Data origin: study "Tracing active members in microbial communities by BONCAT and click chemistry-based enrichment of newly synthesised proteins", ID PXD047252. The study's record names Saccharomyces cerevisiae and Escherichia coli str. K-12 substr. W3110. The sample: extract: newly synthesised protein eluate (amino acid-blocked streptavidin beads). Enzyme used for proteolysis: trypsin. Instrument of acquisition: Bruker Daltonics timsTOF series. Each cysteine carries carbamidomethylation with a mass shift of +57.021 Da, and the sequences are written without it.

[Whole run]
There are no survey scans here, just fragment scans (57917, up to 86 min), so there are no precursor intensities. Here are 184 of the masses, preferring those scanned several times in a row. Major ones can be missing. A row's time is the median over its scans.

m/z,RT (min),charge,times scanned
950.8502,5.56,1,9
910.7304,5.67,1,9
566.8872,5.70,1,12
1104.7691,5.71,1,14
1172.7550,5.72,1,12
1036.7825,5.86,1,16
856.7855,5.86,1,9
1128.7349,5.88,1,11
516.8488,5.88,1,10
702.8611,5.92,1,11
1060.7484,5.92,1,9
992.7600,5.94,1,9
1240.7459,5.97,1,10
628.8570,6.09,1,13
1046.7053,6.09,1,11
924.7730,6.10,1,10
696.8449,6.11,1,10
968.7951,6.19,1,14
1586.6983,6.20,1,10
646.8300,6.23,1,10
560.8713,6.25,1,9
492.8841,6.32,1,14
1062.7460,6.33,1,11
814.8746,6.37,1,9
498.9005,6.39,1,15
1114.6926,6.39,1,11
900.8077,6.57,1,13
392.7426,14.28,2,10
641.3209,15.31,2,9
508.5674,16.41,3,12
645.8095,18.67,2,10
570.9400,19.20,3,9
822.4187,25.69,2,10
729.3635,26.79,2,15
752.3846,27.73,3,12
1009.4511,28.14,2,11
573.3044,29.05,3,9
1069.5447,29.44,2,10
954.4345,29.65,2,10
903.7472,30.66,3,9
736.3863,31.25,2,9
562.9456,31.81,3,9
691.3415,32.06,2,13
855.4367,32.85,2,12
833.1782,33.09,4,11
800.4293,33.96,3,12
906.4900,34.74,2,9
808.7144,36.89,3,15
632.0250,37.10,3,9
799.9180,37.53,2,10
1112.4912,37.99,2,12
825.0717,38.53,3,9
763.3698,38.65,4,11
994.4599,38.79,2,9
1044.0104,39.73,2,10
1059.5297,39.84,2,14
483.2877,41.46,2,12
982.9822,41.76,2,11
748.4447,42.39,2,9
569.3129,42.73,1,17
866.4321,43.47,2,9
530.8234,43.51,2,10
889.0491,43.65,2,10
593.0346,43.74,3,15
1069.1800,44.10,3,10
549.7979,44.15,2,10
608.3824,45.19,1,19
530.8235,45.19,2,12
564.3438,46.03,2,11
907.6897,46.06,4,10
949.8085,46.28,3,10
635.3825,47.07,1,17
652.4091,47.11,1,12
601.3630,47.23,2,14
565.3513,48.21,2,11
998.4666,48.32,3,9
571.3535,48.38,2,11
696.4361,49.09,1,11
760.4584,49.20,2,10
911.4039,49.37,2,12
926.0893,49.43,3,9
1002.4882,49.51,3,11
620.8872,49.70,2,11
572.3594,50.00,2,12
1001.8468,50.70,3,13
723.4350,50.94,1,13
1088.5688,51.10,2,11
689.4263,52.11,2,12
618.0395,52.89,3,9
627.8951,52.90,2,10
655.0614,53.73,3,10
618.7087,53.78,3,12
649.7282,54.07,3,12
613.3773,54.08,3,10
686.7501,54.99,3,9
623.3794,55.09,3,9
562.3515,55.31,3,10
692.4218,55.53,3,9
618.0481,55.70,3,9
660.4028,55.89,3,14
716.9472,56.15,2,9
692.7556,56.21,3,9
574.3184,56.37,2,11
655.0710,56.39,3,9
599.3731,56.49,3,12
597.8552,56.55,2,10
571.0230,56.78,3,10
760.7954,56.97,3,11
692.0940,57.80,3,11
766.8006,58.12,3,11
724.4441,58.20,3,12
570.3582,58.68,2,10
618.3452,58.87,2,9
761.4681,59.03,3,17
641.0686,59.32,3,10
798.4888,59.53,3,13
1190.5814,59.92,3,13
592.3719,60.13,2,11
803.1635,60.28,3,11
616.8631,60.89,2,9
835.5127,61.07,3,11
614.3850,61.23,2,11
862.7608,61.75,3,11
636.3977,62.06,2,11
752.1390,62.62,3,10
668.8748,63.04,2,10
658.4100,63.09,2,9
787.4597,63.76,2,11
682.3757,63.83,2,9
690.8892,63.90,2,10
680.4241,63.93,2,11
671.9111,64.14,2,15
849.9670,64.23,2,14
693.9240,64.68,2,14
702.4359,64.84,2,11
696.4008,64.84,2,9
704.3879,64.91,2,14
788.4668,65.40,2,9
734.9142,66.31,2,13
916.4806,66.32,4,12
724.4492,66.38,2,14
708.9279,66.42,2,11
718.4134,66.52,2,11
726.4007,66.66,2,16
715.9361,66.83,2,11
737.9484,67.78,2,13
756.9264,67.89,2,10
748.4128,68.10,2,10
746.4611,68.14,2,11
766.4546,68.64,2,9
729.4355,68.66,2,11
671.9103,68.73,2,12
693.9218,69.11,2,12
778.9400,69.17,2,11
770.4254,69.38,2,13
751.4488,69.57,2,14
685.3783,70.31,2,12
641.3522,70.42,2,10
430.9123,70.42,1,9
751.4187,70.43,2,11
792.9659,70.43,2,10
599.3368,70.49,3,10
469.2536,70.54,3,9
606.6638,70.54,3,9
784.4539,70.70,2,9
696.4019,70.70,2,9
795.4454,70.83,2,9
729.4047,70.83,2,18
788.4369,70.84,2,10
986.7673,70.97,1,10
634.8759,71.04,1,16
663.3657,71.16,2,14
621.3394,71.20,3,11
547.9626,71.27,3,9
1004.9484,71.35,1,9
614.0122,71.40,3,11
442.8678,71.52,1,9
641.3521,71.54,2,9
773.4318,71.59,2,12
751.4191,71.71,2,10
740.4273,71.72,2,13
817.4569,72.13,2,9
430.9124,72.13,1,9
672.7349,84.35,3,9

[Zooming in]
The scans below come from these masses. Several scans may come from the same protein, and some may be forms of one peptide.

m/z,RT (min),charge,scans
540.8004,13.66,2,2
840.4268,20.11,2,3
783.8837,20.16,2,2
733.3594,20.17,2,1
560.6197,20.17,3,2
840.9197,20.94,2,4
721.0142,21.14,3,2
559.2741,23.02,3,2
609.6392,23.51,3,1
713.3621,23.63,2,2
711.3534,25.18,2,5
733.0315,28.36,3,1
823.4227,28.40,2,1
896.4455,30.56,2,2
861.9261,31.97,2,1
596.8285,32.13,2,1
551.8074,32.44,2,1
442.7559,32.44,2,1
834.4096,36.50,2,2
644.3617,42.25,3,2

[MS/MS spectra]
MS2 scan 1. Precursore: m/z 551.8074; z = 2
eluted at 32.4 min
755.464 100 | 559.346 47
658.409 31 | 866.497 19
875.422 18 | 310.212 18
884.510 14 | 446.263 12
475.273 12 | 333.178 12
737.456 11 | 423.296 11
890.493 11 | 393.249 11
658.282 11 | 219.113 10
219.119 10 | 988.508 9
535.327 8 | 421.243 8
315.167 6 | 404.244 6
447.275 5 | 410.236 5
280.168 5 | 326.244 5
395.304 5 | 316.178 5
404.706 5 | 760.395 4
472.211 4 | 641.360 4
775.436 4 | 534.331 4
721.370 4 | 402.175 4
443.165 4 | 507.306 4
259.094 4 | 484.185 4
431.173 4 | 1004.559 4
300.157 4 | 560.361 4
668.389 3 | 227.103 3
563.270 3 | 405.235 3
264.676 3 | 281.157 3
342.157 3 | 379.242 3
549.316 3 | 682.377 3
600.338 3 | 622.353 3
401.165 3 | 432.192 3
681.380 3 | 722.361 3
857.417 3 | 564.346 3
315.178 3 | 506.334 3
Possible sequences:
  AFEPVLIEGK, 99%
Fragment assignments: [(219.113, "b2"), (227.103, "EP internal"), (300.157, "IEG internal"), (310.212, "PVL internal"), (315.167, "y3-H2O"), (326.244, "VLI internal"), (333.178, "y3"), (423.296, "PVLI internal"), (446.263, "y4"), (559.346, "y5"), (658.409, "y6"), (737.456, "y7-H2O"), (755.464, "y7"), (866.497, "y8-H2O"), (884.510, "y8")]

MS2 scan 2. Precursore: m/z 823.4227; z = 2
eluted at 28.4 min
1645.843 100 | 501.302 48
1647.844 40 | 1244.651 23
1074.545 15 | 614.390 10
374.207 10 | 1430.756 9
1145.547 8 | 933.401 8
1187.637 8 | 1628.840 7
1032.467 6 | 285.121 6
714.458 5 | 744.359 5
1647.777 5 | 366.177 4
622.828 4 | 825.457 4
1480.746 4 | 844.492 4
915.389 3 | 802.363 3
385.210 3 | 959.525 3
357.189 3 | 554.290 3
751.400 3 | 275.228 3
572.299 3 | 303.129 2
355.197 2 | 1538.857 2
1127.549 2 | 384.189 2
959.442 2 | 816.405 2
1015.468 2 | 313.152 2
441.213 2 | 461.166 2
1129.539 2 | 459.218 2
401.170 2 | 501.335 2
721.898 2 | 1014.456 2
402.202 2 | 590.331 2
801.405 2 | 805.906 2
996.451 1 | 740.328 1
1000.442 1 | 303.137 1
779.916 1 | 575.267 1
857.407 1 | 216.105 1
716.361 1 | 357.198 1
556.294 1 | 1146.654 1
Possible sequences:
  SGASVGIDDMVIPEKK, 99%
Fragment assignments: [(285.121, "b4-H2O"), (303.129, "b4"), (355.197, "PEK internal"), (384.189, "b5-H2O"), (385.210, "VGID internal"), (401.170, "GIDD internal"), (402.202, "b5"), (441.213, "b6-H2O"), (459.218, "b6"), (501.302, "y4"), (554.290, "b7-H2O"), (572.299, "b7"), (614.390, "y5"), (622.828, "y11 2+"), (751.400, "y14 2+"), (779.916, "y15 2+"), (802.363, "b9"), (844.492, "y7"), (915.389, "b10-H2O"), (933.401, "b10"), (959.525, "y8"), (1014.456, "b11-H2O"), (1015.468, "b11-H2O isotope"), (1032.467, "b11"), (1074.545, "y9"), (1127.549, "b12-H2O"), (1145.547, "b12"), (1187.637, "y10"), (1244.651, "y11"), (1430.756, "y13"), (1645.843, "precursor")]

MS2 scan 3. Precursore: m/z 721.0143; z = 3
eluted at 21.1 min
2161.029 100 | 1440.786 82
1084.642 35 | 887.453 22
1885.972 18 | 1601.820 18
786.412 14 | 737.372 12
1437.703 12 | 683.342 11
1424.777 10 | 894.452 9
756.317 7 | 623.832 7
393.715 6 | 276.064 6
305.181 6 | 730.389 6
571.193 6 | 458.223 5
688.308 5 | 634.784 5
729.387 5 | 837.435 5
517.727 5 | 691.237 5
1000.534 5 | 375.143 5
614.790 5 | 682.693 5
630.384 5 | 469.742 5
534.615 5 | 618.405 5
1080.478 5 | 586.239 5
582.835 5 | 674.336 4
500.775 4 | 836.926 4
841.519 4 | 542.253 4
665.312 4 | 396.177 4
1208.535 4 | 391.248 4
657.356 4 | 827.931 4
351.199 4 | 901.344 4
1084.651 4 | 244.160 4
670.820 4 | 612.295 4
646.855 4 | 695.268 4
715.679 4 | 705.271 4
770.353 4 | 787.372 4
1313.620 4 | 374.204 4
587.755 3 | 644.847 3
Possible sequences:
  DCVNAKGEGMVLTGPKEAER, 90%
Fragment assignments: [(276.064, "b2"), (393.715, "y7 2+"), (458.223, "KEAE internal"), (500.775, "y9 2+"), (688.308, "b6"), (729.387, "y6"), (737.372, "y14 2+"), (786.412, "y7"), (827.931, "y16-H2O 2+"), (836.926, "y16 2+"), (837.435, "y16 2+ isotope"), (887.453, "y8"), (1000.534, "y9"), (1601.820, "y15"), (1885.972, "y18"), (2161.029, "precursor")]

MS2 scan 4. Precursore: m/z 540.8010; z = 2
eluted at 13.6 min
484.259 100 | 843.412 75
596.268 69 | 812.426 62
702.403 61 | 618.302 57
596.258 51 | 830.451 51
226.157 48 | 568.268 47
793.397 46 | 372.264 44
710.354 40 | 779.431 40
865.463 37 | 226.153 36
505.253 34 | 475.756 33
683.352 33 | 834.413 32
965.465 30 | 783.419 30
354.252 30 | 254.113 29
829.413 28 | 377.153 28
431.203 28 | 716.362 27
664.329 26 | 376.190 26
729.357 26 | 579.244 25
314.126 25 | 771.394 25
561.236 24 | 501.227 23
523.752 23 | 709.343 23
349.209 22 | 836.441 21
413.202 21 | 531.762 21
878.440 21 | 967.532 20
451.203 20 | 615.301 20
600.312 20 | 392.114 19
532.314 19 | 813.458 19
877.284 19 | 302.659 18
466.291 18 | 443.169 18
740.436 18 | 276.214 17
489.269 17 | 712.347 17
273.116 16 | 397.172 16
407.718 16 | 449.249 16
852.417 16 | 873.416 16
Possible sequences:
  LHQCGLPKK, 99%
Fragment assignments: [(372.264, "y3"), (484.259, "y8 2+"), (568.268, "a5"), (596.258, "b5"), (709.343, "b6"), (830.451, "y7")]

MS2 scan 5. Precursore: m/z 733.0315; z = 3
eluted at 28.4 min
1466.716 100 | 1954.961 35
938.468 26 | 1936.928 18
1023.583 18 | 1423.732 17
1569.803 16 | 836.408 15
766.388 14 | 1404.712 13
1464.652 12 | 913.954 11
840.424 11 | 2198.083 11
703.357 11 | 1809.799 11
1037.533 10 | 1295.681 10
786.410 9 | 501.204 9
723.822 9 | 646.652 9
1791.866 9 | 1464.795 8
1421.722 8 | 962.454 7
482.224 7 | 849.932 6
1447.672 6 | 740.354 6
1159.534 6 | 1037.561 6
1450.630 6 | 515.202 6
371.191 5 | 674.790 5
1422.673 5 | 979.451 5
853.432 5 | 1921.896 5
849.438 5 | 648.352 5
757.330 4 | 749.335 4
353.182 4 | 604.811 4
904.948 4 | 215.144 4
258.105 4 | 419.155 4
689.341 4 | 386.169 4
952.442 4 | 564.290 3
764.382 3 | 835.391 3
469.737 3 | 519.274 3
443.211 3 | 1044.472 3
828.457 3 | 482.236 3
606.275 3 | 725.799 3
Possible sequences:
  EIQEQFQSGLVTAGERYNK, 90%
Fragment assignments: [(353.182, "b3-H2O"), (371.191, "b3"), (386.169, "QEQ internal"), (469.737, "y8 2+"), (482.224, "b4-H2O"), (519.274, "y9 2+"), (703.357, "y13-NH3 2+"), (766.388, "y6"), (840.424, "y15-H2O 2+"), (849.438, "y15 2+"), (904.948, "y16-H2O 2+"), (913.954, "y16 2+"), (938.468, "y8"), (1037.533, "y9"), (1404.712, "y13-H2O"), (1569.803, "y14"), (1936.928, "b17"), (1954.961, "y17")]

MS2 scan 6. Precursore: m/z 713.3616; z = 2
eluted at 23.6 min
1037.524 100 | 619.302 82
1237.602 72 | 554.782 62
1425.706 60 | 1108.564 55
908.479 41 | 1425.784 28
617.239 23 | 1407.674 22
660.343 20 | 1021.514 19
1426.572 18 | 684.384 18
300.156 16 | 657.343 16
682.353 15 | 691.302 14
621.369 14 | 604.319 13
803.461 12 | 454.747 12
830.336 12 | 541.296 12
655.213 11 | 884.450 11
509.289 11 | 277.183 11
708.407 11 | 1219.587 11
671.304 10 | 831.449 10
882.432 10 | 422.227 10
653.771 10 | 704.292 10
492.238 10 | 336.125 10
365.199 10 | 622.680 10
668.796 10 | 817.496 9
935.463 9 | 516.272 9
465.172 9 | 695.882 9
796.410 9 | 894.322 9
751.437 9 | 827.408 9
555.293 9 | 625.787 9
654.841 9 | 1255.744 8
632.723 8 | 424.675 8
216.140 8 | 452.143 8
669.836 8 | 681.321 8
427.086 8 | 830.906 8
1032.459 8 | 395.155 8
Possible sequences:
  KHEIISEAEAEVA, 99%
Fragment assignments: [(300.156, "y3-H2O"), (454.747, "b8 2+"), (554.782, "b10 2+"), (619.302, "b11 2+"), (621.369, "b5"), (708.407, "b6"), (908.479, "b8"), (1037.524, "b9"), (1108.564, "b10"), (1219.587, "b11-H2O"), (1237.602, "b11")]

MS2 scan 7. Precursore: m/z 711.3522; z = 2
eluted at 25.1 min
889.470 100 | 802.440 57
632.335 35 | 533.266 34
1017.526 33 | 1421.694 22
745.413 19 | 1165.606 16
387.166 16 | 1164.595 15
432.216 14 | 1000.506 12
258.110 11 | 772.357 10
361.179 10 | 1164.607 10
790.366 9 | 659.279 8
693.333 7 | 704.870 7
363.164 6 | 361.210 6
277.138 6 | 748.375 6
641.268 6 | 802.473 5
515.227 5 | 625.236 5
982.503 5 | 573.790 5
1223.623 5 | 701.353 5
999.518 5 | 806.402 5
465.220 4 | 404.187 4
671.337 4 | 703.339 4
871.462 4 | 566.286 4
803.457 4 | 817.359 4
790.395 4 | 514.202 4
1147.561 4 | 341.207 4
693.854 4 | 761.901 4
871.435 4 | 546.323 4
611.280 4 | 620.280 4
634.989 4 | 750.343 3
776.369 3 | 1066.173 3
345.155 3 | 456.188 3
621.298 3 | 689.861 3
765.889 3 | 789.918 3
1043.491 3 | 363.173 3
Possible sequences:
  EQFQSGLVTAGER, 99%
Fragment assignments: [(258.110, "b2"), (345.155, "FQS-H2O internal"), (361.179, "y3"), (363.164, "FQS internal"), (387.166, "b3-H2O"), (432.216, "y4"), (515.227, "b4-H2O"), (533.266, "y5"), (573.790, "y11-H2O 2+"), (632.335, "y6"), (659.279, "b6-H2O"), (745.413, "y7"), (772.357, "b7-H2O"), (790.366, "b7"), (802.440, "y8"), (871.435, "b8-H2O"), (871.462, "y9-H2O"), (889.470, "y9"), (999.518, "y10-H2O"), (1000.506, "y10-NH3"), (1017.526, "y10"), (1147.561, "y11-NH3"), (1164.595, "y11"), (1165.606, "y11 isotope"), (1421.694, "precursor")]

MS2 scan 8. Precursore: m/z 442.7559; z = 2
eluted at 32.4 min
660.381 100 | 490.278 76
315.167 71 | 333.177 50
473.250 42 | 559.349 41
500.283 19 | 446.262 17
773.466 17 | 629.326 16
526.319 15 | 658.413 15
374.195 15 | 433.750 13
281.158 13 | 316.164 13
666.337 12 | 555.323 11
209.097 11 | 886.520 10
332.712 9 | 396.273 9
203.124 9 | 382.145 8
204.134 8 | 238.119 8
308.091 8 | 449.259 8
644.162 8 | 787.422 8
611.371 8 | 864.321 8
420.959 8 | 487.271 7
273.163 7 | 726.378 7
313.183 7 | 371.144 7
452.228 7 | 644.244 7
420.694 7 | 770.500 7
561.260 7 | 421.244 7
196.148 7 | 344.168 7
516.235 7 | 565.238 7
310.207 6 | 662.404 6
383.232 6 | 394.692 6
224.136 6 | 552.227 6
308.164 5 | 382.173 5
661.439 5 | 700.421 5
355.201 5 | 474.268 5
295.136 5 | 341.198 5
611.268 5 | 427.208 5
Relative to scan 1, the neutral mass is about 218.10 Da lighter. The peaks in common include that scan's y3, y4, y5 and y6.
Possible sequences:
  EPVLIEGK, 99%
Fragment assignments: [(204.134, "y2"), (308.164, "b3-H2O"), (315.167, "y3-H2O"), (333.177, "y3"), (421.244, "b4-H2O"), (433.750, "precursor-H2O 2+"), (446.262, "y4"), (559.349, "y5"), (658.413, "y6")]

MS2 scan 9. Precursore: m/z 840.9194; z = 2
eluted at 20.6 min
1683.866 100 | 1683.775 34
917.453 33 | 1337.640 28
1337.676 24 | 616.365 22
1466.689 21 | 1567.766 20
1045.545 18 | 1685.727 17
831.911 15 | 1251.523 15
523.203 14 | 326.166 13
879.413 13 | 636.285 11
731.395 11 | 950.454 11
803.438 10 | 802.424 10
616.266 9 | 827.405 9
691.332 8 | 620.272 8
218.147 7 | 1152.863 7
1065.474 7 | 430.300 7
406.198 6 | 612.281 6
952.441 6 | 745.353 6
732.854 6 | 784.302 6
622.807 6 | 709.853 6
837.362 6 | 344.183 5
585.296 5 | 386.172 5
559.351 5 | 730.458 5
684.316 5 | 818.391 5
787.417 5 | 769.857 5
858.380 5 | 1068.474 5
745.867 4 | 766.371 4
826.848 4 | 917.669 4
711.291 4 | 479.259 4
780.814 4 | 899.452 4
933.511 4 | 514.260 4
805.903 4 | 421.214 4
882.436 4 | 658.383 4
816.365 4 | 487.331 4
Possible sequences:
  ITEYEKDAN[Deamidated]GELVAK, 99%
Fragment assignments: [(218.147, "y2"), (326.166, "b3-H2O"), (344.183, "b3"), (430.300, "y4"), (523.203, "TEYE internal"), (559.351, "y5"), (616.365, "y6"), (636.285, "b5"), (731.395, "y7"), (802.424, "y8"), (831.911, "precursor-H2O 2+"), (879.413, "b7"), (899.452, "y9-H2O"), (917.453, "y9"), (950.454, "b8"), (1045.545, "y10"), (1065.474, "b9"), (1251.523, "b11"), (1337.676, "y12"), (1466.689, "y13"), (1567.766, "y14")]

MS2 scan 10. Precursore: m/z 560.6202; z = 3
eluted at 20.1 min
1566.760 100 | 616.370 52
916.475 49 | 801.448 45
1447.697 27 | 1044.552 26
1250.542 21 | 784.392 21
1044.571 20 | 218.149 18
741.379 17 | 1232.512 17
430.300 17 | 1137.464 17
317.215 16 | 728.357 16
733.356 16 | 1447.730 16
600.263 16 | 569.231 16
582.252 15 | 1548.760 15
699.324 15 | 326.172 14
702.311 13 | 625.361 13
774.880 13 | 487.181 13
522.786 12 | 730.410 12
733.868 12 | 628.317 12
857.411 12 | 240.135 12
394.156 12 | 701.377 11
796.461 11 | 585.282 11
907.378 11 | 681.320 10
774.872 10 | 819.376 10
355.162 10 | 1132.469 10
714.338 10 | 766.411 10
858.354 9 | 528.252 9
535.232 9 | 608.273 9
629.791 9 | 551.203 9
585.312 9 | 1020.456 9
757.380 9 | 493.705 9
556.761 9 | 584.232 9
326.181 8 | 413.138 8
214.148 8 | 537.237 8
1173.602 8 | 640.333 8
Relative to scan 9, this peptide measures about 0.99 Da lighter. The peaks in common include scan 9's y2, y4 and y6. Moved by the same mass: scan 9's b11 to 1250.542, y7 to 730.410, y8 to 801.448, y9 to 916.475, y10 to 1044.571.
Possible sequences:
  ITEYEKDANGELVAK, 99%
Fragment assignments: [(218.149, "y2"), (317.215, "y3"), (326.172, "b3-H2O"), (394.156, "TEY internal"), (430.300, "y4"), (522.786, "y10 2+"), (616.370, "y6"), (730.410, "y7"), (733.356, "y13 2+"), (774.880, "y14-H2O 2+"), (801.448, "y8"), (916.475, "y9"), (1044.571, "y10"), (1173.602, "y11"), (1250.542, "b11"), (1447.697, "y13-H2O"), (1548.760, "y14-H2O"), (1566.760, "y14")]

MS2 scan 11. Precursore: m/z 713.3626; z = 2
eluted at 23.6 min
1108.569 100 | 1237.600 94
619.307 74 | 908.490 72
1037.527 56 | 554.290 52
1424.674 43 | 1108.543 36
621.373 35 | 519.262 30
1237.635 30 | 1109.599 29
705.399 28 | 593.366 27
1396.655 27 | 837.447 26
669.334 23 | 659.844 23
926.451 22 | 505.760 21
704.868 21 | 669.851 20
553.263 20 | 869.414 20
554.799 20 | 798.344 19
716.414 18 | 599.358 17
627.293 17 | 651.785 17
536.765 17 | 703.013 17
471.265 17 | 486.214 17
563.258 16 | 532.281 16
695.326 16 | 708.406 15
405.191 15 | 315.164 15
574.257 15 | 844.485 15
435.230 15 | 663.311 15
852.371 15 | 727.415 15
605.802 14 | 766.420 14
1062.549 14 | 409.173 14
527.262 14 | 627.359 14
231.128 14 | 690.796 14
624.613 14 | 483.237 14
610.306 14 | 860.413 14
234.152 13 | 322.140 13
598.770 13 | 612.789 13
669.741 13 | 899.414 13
Same precursor as scan 6 and at about the same time. Recurring here: that scan's b5, b6, b8, b9, b10, b11 and b11 2+.
Possible sequences:
  KHEIISEAEAEVA, 99%
Fragment assignments: [(519.262, "b9 2+"), (610.306, "b11-H2O 2+"), (619.307, "b11 2+"), (621.373, "b5"), (659.844, "b12-H2O 2+"), (708.406, "b6"), (837.447, "b7"), (908.490, "b8"), (1037.527, "b9"), (1108.569, "b10"), (1237.600, "b11")]

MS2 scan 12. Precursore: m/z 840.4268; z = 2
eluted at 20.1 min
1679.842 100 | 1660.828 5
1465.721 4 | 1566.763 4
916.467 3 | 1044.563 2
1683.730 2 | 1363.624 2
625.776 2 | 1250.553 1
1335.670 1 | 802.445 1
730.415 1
The same neutral mass as scan 10, in a different charge state and at about the same time. Recurring here: that scan's b11, y7, y9, y10 and y14.
Possible sequences:
  ITEYEKDANGELVAK, 90%
Fragment assignments: [(625.776, "b11 2+"), (730.415, "y7"), (916.467, "y9"), (1044.563, "y10"), (1250.553, "b11"), (1363.624, "b12"), (1465.721, "y13"), (1566.763, "y14"), (1679.842, "precursor")]

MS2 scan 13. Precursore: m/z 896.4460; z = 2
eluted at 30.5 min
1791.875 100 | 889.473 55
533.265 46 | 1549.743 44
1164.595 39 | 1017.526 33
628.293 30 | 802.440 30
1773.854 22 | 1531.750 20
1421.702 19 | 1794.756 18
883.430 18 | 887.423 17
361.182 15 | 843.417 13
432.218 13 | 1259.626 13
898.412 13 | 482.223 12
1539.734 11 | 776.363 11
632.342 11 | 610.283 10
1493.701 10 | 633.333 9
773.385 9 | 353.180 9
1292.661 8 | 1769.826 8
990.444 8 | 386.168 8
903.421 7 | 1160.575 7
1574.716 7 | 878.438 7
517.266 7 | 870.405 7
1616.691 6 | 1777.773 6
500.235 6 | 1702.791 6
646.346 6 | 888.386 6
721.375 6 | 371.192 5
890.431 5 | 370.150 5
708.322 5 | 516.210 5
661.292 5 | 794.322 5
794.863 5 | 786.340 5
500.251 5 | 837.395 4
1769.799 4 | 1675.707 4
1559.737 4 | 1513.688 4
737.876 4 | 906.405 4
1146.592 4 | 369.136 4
Compared with scan 7, this peptide measures about 370.19 Da heavier. The peaks in common include scan 7's y3, y4, y5, y6, y8, y9, y10 and y11. Shifted by that mass: that scan's b2 to 628.293 (b5 here).
Possible sequences:
  EIQEQFQSGLVTAGER, 99%
Fragment assignments: [(353.180, "b3-H2O"), (361.182, "y3"), (371.192, "b3"), (386.168, "QEQ internal"), (432.218, "y4"), (482.223, "b4-H2O"), (500.235, "b4"), (533.265, "y5"), (610.283, "b5-H2O"), (628.293, "b5"), (632.342, "y6"), (802.440, "y8"), (889.473, "y9"), (903.421, "b7"), (990.444, "b8"), (1017.526, "y10"), (1146.592, "y11-H2O"), (1164.595, "y11"), (1259.626, "b11"), (1292.661, "y12"), (1421.702, "y13"), (1531.750, "y14-H2O"), (1549.743, "y14"), (1791.875, "precursor")]

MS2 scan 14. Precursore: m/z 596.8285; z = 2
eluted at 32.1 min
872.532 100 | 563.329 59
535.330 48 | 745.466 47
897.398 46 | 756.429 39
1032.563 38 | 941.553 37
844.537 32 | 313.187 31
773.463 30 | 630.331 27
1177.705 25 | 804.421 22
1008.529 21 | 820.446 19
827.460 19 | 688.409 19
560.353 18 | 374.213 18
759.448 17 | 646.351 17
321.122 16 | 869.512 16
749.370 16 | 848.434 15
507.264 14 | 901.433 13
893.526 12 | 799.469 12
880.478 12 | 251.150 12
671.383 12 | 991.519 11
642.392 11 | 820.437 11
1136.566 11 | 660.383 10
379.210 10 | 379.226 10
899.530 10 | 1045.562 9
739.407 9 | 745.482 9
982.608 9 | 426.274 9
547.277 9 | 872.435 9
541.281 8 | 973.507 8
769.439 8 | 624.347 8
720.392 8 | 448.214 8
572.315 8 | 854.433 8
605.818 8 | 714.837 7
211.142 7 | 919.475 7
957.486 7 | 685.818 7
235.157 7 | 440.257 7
Possible sequences:
  AIQLHPLVCAA, 99%
Fragment assignments: [(313.187, "b3"), (321.122, "y3"), (379.210, "QLH internal"), (426.274, "b4"), (541.281, "PLVCA internal"), (563.329, "b5"), (630.331, "y6"), (660.383, "b6"), (745.466, "a7"), (773.463, "b7"), (844.537, "a8"), (872.532, "b8"), (880.478, "y8"), (1008.529, "y9"), (1032.563, "b9")]

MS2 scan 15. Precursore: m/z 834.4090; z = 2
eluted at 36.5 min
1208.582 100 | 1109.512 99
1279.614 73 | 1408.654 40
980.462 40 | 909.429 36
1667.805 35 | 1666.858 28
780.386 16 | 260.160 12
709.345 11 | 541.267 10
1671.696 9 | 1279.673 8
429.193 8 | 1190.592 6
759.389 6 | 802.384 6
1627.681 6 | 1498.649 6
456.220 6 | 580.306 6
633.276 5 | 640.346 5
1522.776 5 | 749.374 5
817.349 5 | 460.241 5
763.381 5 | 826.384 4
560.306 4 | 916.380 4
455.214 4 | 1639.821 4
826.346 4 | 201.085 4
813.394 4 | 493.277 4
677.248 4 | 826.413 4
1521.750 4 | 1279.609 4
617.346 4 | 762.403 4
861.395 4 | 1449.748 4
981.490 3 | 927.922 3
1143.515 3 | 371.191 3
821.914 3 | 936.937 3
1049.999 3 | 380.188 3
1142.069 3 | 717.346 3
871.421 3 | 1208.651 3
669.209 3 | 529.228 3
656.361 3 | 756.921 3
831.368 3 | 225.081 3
Possible sequences:
  HEIISEAEAEVAEIQ, 99%
Fragment assignments: [(201.085, "EA internal"), (260.160, "y2"), (371.191, "y3-H2O"), (380.188, "b3"), (455.214, "b8 2+"), (460.241, "y4"), (493.277, "b4"), (580.306, "b5"), (709.345, "b6"), (759.389, "y7"), (780.386, "b7"), (909.429, "b8"), (980.462, "b9"), (1109.512, "b10"), (1208.582, "b11"), (1279.614, "b12"), (1408.654, "b13"), (1521.750, "b14"), (1667.805, "precursor")]

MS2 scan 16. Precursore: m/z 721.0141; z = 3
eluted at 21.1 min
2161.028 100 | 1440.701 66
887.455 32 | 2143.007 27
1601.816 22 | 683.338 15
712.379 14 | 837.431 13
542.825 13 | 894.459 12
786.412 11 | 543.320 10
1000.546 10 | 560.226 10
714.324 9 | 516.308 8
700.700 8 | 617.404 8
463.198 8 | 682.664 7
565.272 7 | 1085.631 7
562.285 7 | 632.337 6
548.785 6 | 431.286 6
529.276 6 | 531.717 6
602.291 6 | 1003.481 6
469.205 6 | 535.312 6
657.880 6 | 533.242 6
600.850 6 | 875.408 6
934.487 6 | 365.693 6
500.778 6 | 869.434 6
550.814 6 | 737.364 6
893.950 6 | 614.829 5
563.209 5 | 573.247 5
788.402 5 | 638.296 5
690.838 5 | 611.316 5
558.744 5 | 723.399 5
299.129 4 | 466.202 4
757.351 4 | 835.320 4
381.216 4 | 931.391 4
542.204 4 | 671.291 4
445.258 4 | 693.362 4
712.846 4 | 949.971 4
The same precursor as scan 3 and at about the same time. The peaks in common include scan 3's y7, y8, y9, y9 2+, y14 2+ and y15.
Possible sequences:
  DCVNAKGEGMVLTGPKEAER, 90%
Fragment assignments: [(466.202, "b9 2+"), (500.778, "y9 2+"), (531.717, "b10 2+"), (542.204, "b5-H2O"), (632.337, "y5"), (671.291, "b6-NH3"), (737.364, "y14 2+"), (786.412, "y7"), (869.434, "y8-H2O"), (887.455, "y8"), (893.950, "y17 2+"), (931.391, "b9"), (934.487, "y18-H2O 2+"), (1000.546, "y9"), (1601.816, "y15"), (2161.028, "precursor")]

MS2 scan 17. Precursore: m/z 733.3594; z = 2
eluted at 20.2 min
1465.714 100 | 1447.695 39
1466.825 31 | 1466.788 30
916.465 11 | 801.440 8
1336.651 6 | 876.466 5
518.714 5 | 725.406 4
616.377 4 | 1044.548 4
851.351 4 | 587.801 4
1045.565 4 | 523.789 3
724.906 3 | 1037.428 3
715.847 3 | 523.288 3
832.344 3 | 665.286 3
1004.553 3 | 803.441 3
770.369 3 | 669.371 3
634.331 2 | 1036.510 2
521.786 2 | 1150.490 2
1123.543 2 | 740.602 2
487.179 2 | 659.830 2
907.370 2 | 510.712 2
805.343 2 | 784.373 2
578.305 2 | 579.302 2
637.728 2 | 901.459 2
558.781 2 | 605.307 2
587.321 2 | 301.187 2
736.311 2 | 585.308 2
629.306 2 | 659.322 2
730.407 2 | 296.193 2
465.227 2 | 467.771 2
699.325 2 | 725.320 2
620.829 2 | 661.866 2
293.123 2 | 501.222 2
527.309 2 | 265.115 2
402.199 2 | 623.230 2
Relative to scan 10, this peptide measures about 214.13 Da lighter. Shared peaks include that scan's y6, y7, y8, y9 and y10.
Possible sequences:
  EYEKDANGELVAK, 90%
Fragment assignments: [(265.115, "a2"), (518.714, "b9 2+"), (578.305, "y11-H2O 2+"), (616.377, "y6"), (659.830, "y12-H2O 2+"), (665.286, "b5"), (730.407, "y7"), (736.311, "b6"), (801.440, "y8"), (832.344, "b7-H2O"), (907.370, "b8"), (916.465, "y9"), (1044.548, "y10"), (1336.651, "y12"), (1465.714, "precursor")]

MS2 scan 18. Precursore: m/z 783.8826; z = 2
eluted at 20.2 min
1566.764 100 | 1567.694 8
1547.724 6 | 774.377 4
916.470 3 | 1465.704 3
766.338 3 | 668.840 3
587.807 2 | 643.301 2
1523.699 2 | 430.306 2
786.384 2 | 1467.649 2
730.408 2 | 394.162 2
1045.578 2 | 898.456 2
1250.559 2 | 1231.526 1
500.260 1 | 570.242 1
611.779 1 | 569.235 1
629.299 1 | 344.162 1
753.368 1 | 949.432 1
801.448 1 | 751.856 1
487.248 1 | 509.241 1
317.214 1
Against scan 17, the neutral mass is about 101.05 Da heavier. The peaks in common include that scan's y7, y8 and y9. Shifted by that mass, divided by the ion's charge: scan 17's b5 to 766.338 (b6 here), b9 2+ to 569.235 (b10 2+ here).
Possible sequences:
  TEYEKDANGELVAK, 99%
Fragment assignments: [(317.214, "y3"), (394.162, "b3"), (430.306, "y4"), (569.235, "b10 2+"), (668.840, "y12 2+"), (730.408, "y7"), (766.338, "b6"), (801.448, "y8"), (898.456, "y9-H2O"), (916.470, "y9"), (1250.559, "b11"), (1465.704, "y13"), (1566.764, "precursor")]

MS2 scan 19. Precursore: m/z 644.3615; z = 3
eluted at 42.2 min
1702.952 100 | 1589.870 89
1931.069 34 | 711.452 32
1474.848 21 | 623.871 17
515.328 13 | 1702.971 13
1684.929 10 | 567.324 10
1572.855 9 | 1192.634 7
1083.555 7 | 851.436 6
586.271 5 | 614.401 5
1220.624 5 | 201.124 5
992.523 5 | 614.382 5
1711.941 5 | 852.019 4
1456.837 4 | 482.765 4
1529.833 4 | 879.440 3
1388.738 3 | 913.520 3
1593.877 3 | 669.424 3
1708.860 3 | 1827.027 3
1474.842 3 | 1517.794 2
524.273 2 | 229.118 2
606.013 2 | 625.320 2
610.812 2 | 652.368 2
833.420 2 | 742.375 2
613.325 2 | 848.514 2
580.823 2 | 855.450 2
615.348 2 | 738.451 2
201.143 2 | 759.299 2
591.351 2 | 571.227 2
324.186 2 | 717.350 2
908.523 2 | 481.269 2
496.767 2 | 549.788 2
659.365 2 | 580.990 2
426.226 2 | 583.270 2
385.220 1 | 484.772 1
Possible sequences:
  DILDEVIREHPVLLNR, 99%
Fragment assignments: [(201.124, "a2"), (229.118, "b2"), (324.186, "b3-H2O"), (385.220, "y3-NH3"), (515.328, "y4"), (567.324, "y9 2+"), (586.271, "b5"), (610.812, "b10 2+"), (614.401, "y5"), (623.871, "y10 2+"), (711.452, "y6"), (848.514, "y7"), (908.523, "y15 2+"), (1083.555, "b9"), (1192.634, "a10"), (1220.624, "b10"), (1456.837, "y12-H2O"), (1474.848, "y12"), (1529.833, "b13"), (1572.855, "y13-NH3"), (1589.870, "y13"), (1684.929, "y14-H2O"), (1702.952, "y14"), (1931.069, "precursor")]

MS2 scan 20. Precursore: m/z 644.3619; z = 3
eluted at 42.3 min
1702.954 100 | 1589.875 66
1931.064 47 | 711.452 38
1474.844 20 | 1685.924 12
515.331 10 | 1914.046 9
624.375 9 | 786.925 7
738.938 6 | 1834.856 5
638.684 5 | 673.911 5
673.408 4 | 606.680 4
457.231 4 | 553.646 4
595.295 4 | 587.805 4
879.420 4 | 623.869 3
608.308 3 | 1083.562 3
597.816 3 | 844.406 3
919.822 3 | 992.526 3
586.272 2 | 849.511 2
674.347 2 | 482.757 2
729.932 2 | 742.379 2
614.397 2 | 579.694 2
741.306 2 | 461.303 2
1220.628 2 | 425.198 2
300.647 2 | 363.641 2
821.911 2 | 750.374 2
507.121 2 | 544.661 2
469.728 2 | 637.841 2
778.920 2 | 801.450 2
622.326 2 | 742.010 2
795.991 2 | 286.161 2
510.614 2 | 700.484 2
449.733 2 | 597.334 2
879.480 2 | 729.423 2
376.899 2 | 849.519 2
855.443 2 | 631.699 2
The same precursor as scan 19 and at about the same time. Recurring here: scan 19's b10, y4, y5, y6, y10 2+, y12, y13 and y14.
Possible sequences:
  DILDEVIREHPVLLNR, 99%
Fragment assignments: [(457.231, "b4"), (515.331, "y4"), (586.272, "b5"), (614.397, "y5"), (623.869, "y10 2+"), (638.684, "precursor-NH3 3+"), (673.408, "y11 2+"), (673.911, "y11 2+ isotope"), (711.452, "y6"), (729.423, "y12-NH3 2+"), (786.925, "y13-NH3 2+"), (1083.562, "b9"), (1220.628, "b10"), (1474.844, "y12"), (1589.875, "y13"), (1685.924, "y14-NH3"), (1702.954, "y14"), (1931.064, "precursor")]

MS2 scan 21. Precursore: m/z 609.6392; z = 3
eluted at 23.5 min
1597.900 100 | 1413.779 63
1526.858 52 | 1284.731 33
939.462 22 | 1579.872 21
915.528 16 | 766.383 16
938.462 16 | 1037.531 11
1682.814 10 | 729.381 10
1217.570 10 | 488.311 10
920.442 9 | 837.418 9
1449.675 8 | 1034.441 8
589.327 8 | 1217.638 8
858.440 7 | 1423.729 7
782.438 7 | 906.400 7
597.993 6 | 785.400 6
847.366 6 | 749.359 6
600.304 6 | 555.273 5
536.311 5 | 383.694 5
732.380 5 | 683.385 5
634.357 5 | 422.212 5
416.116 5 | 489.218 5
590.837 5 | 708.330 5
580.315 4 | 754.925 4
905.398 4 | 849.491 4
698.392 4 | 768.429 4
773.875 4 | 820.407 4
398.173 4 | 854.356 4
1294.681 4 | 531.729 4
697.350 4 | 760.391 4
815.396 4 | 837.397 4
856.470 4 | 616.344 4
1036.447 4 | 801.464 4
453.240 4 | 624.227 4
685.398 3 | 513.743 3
Against scan 5, this peptide measures about 370.18 Da lighter. The peaks in common include that scan's y6, y8 and y9.
Possible sequences:
  EQFQSGLVTAGERYNK, 90%
Fragment assignments: [(383.694, "y6 2+"), (580.315, "y4"), (749.359, "y6-NH3"), (766.383, "y6"), (785.400, "y14 2+"), (837.418, "y7"), (938.462, "y8"), (1037.531, "y9"), (1294.681, "y12")]

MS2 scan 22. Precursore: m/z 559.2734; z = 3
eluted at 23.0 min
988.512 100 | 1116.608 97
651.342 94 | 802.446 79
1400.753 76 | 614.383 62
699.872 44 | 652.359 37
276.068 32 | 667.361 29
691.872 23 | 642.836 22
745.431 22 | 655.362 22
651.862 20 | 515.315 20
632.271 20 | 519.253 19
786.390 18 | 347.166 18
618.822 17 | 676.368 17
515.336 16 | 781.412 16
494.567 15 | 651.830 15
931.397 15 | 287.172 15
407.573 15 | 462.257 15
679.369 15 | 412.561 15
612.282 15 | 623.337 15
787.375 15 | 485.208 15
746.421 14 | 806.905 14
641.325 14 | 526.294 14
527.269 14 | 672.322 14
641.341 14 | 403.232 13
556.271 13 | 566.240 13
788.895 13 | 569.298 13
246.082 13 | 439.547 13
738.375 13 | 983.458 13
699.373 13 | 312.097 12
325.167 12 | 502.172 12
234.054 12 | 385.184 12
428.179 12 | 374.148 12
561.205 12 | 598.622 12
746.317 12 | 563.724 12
Against scan 16, this peptide measures about 485.22 Da lighter. The peaks in common include that scan's b9. Shifted by that mass, divided by the ion's charge: scan 16's y9 to 515.315 (y5 here), y15 to 1116.608 (y11 here), y17 2+ to 651.342 (y13 2+ here).
Possible sequences:
  DCVNAKGEGMVLTGPK, 99%
Fragment assignments: [(276.068, "b2"), (374.148, "CVN internal"), (515.315, "y5"), (614.383, "y6"), (642.836, "y13-NH3 2+"), (651.342, "y13 2+"), (691.872, "y14-H2O 2+"), (745.431, "y7"), (802.446, "y8"), (931.397, "b9"), (988.512, "y10"), (1116.608, "y11"), (1400.753, "y14")]

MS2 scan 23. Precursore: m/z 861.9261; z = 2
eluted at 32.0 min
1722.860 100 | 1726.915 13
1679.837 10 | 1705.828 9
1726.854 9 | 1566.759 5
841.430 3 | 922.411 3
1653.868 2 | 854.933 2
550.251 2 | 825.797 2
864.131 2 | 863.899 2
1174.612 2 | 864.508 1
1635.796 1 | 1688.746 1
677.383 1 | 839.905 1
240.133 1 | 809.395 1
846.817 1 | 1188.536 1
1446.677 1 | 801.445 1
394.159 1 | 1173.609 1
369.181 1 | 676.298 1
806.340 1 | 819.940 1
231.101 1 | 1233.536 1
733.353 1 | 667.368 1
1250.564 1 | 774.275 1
Possible sequences:
  [Carbamyl]-ITEYEKDANGELVAK, 40%
  none of these, 60%
Fragment assignments: [(240.133, "b2-H2O"), (550.251, "b4"), (733.353, "y13 2+"), (801.445, "y8"), (922.411, "b7"), (1173.609, "y11"), (1174.612, "y11 isotope"), (1566.759, "y14"), (1722.860, "precursor")]

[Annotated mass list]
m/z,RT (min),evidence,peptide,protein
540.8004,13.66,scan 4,LHQCGLPKK,rpoC
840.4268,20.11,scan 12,ITEYEKDANGELVAK,rpoC
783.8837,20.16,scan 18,TEYEKDANGELVAK,rpoC
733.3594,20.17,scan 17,EYEKDANGELVAK,rpoC
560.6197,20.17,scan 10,ITEYEKDANGELVAK,rpoC
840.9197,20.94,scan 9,ITEYEKDAN[Deamidated]GELVAK,rpoC
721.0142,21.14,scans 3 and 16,DCVNAKGEGMVLTGPKEAER,rpoC
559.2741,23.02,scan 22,DCVNAKGEGMVLTGPK,rpoC
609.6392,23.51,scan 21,EQFQSGLVTAGERYNK,rpoC
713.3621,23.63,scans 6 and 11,KHEIISEAEAEVA,rpoC
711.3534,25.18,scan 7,EQFQSGLVTAGER,rpoC
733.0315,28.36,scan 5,EIQEQFQSGLVTAGERYNK,rpoC
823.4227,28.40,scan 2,SGASVGIDDMVIPEKK,rpoC
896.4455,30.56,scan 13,EIQEQFQSGLVTAGER,rpoC
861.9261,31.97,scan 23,[Carbamyl]-ITEYEKDANGELVAK (only a guess),"rpoC, if the peptide is right"
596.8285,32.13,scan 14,AIQLHPLVCAA,rpoC
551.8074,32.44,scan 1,AFEPVLIEGK,rpoC
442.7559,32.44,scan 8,EPVLIEGK,rpoC
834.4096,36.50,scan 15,HEIISEAEAEVAEIQ,rpoC
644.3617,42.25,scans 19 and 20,DILDEVIREHPVLLNR,rpoC

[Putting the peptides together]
- Scans 1, 2, 3, 4, 5, 6, 7, 8, 9, 10, 11, 12, 13, 14, 15, 16, 17, 18, 19, 20, 21 and 22: 17 peptides of DNA-directed RNA polymerase subunit beta' (rpoC, P0A8T8). These scans cover residues 363-371, 410-425, 436-456, 516-535, 552-566 and 635-681 of its 1407 residues. Scan 23 may belong here too.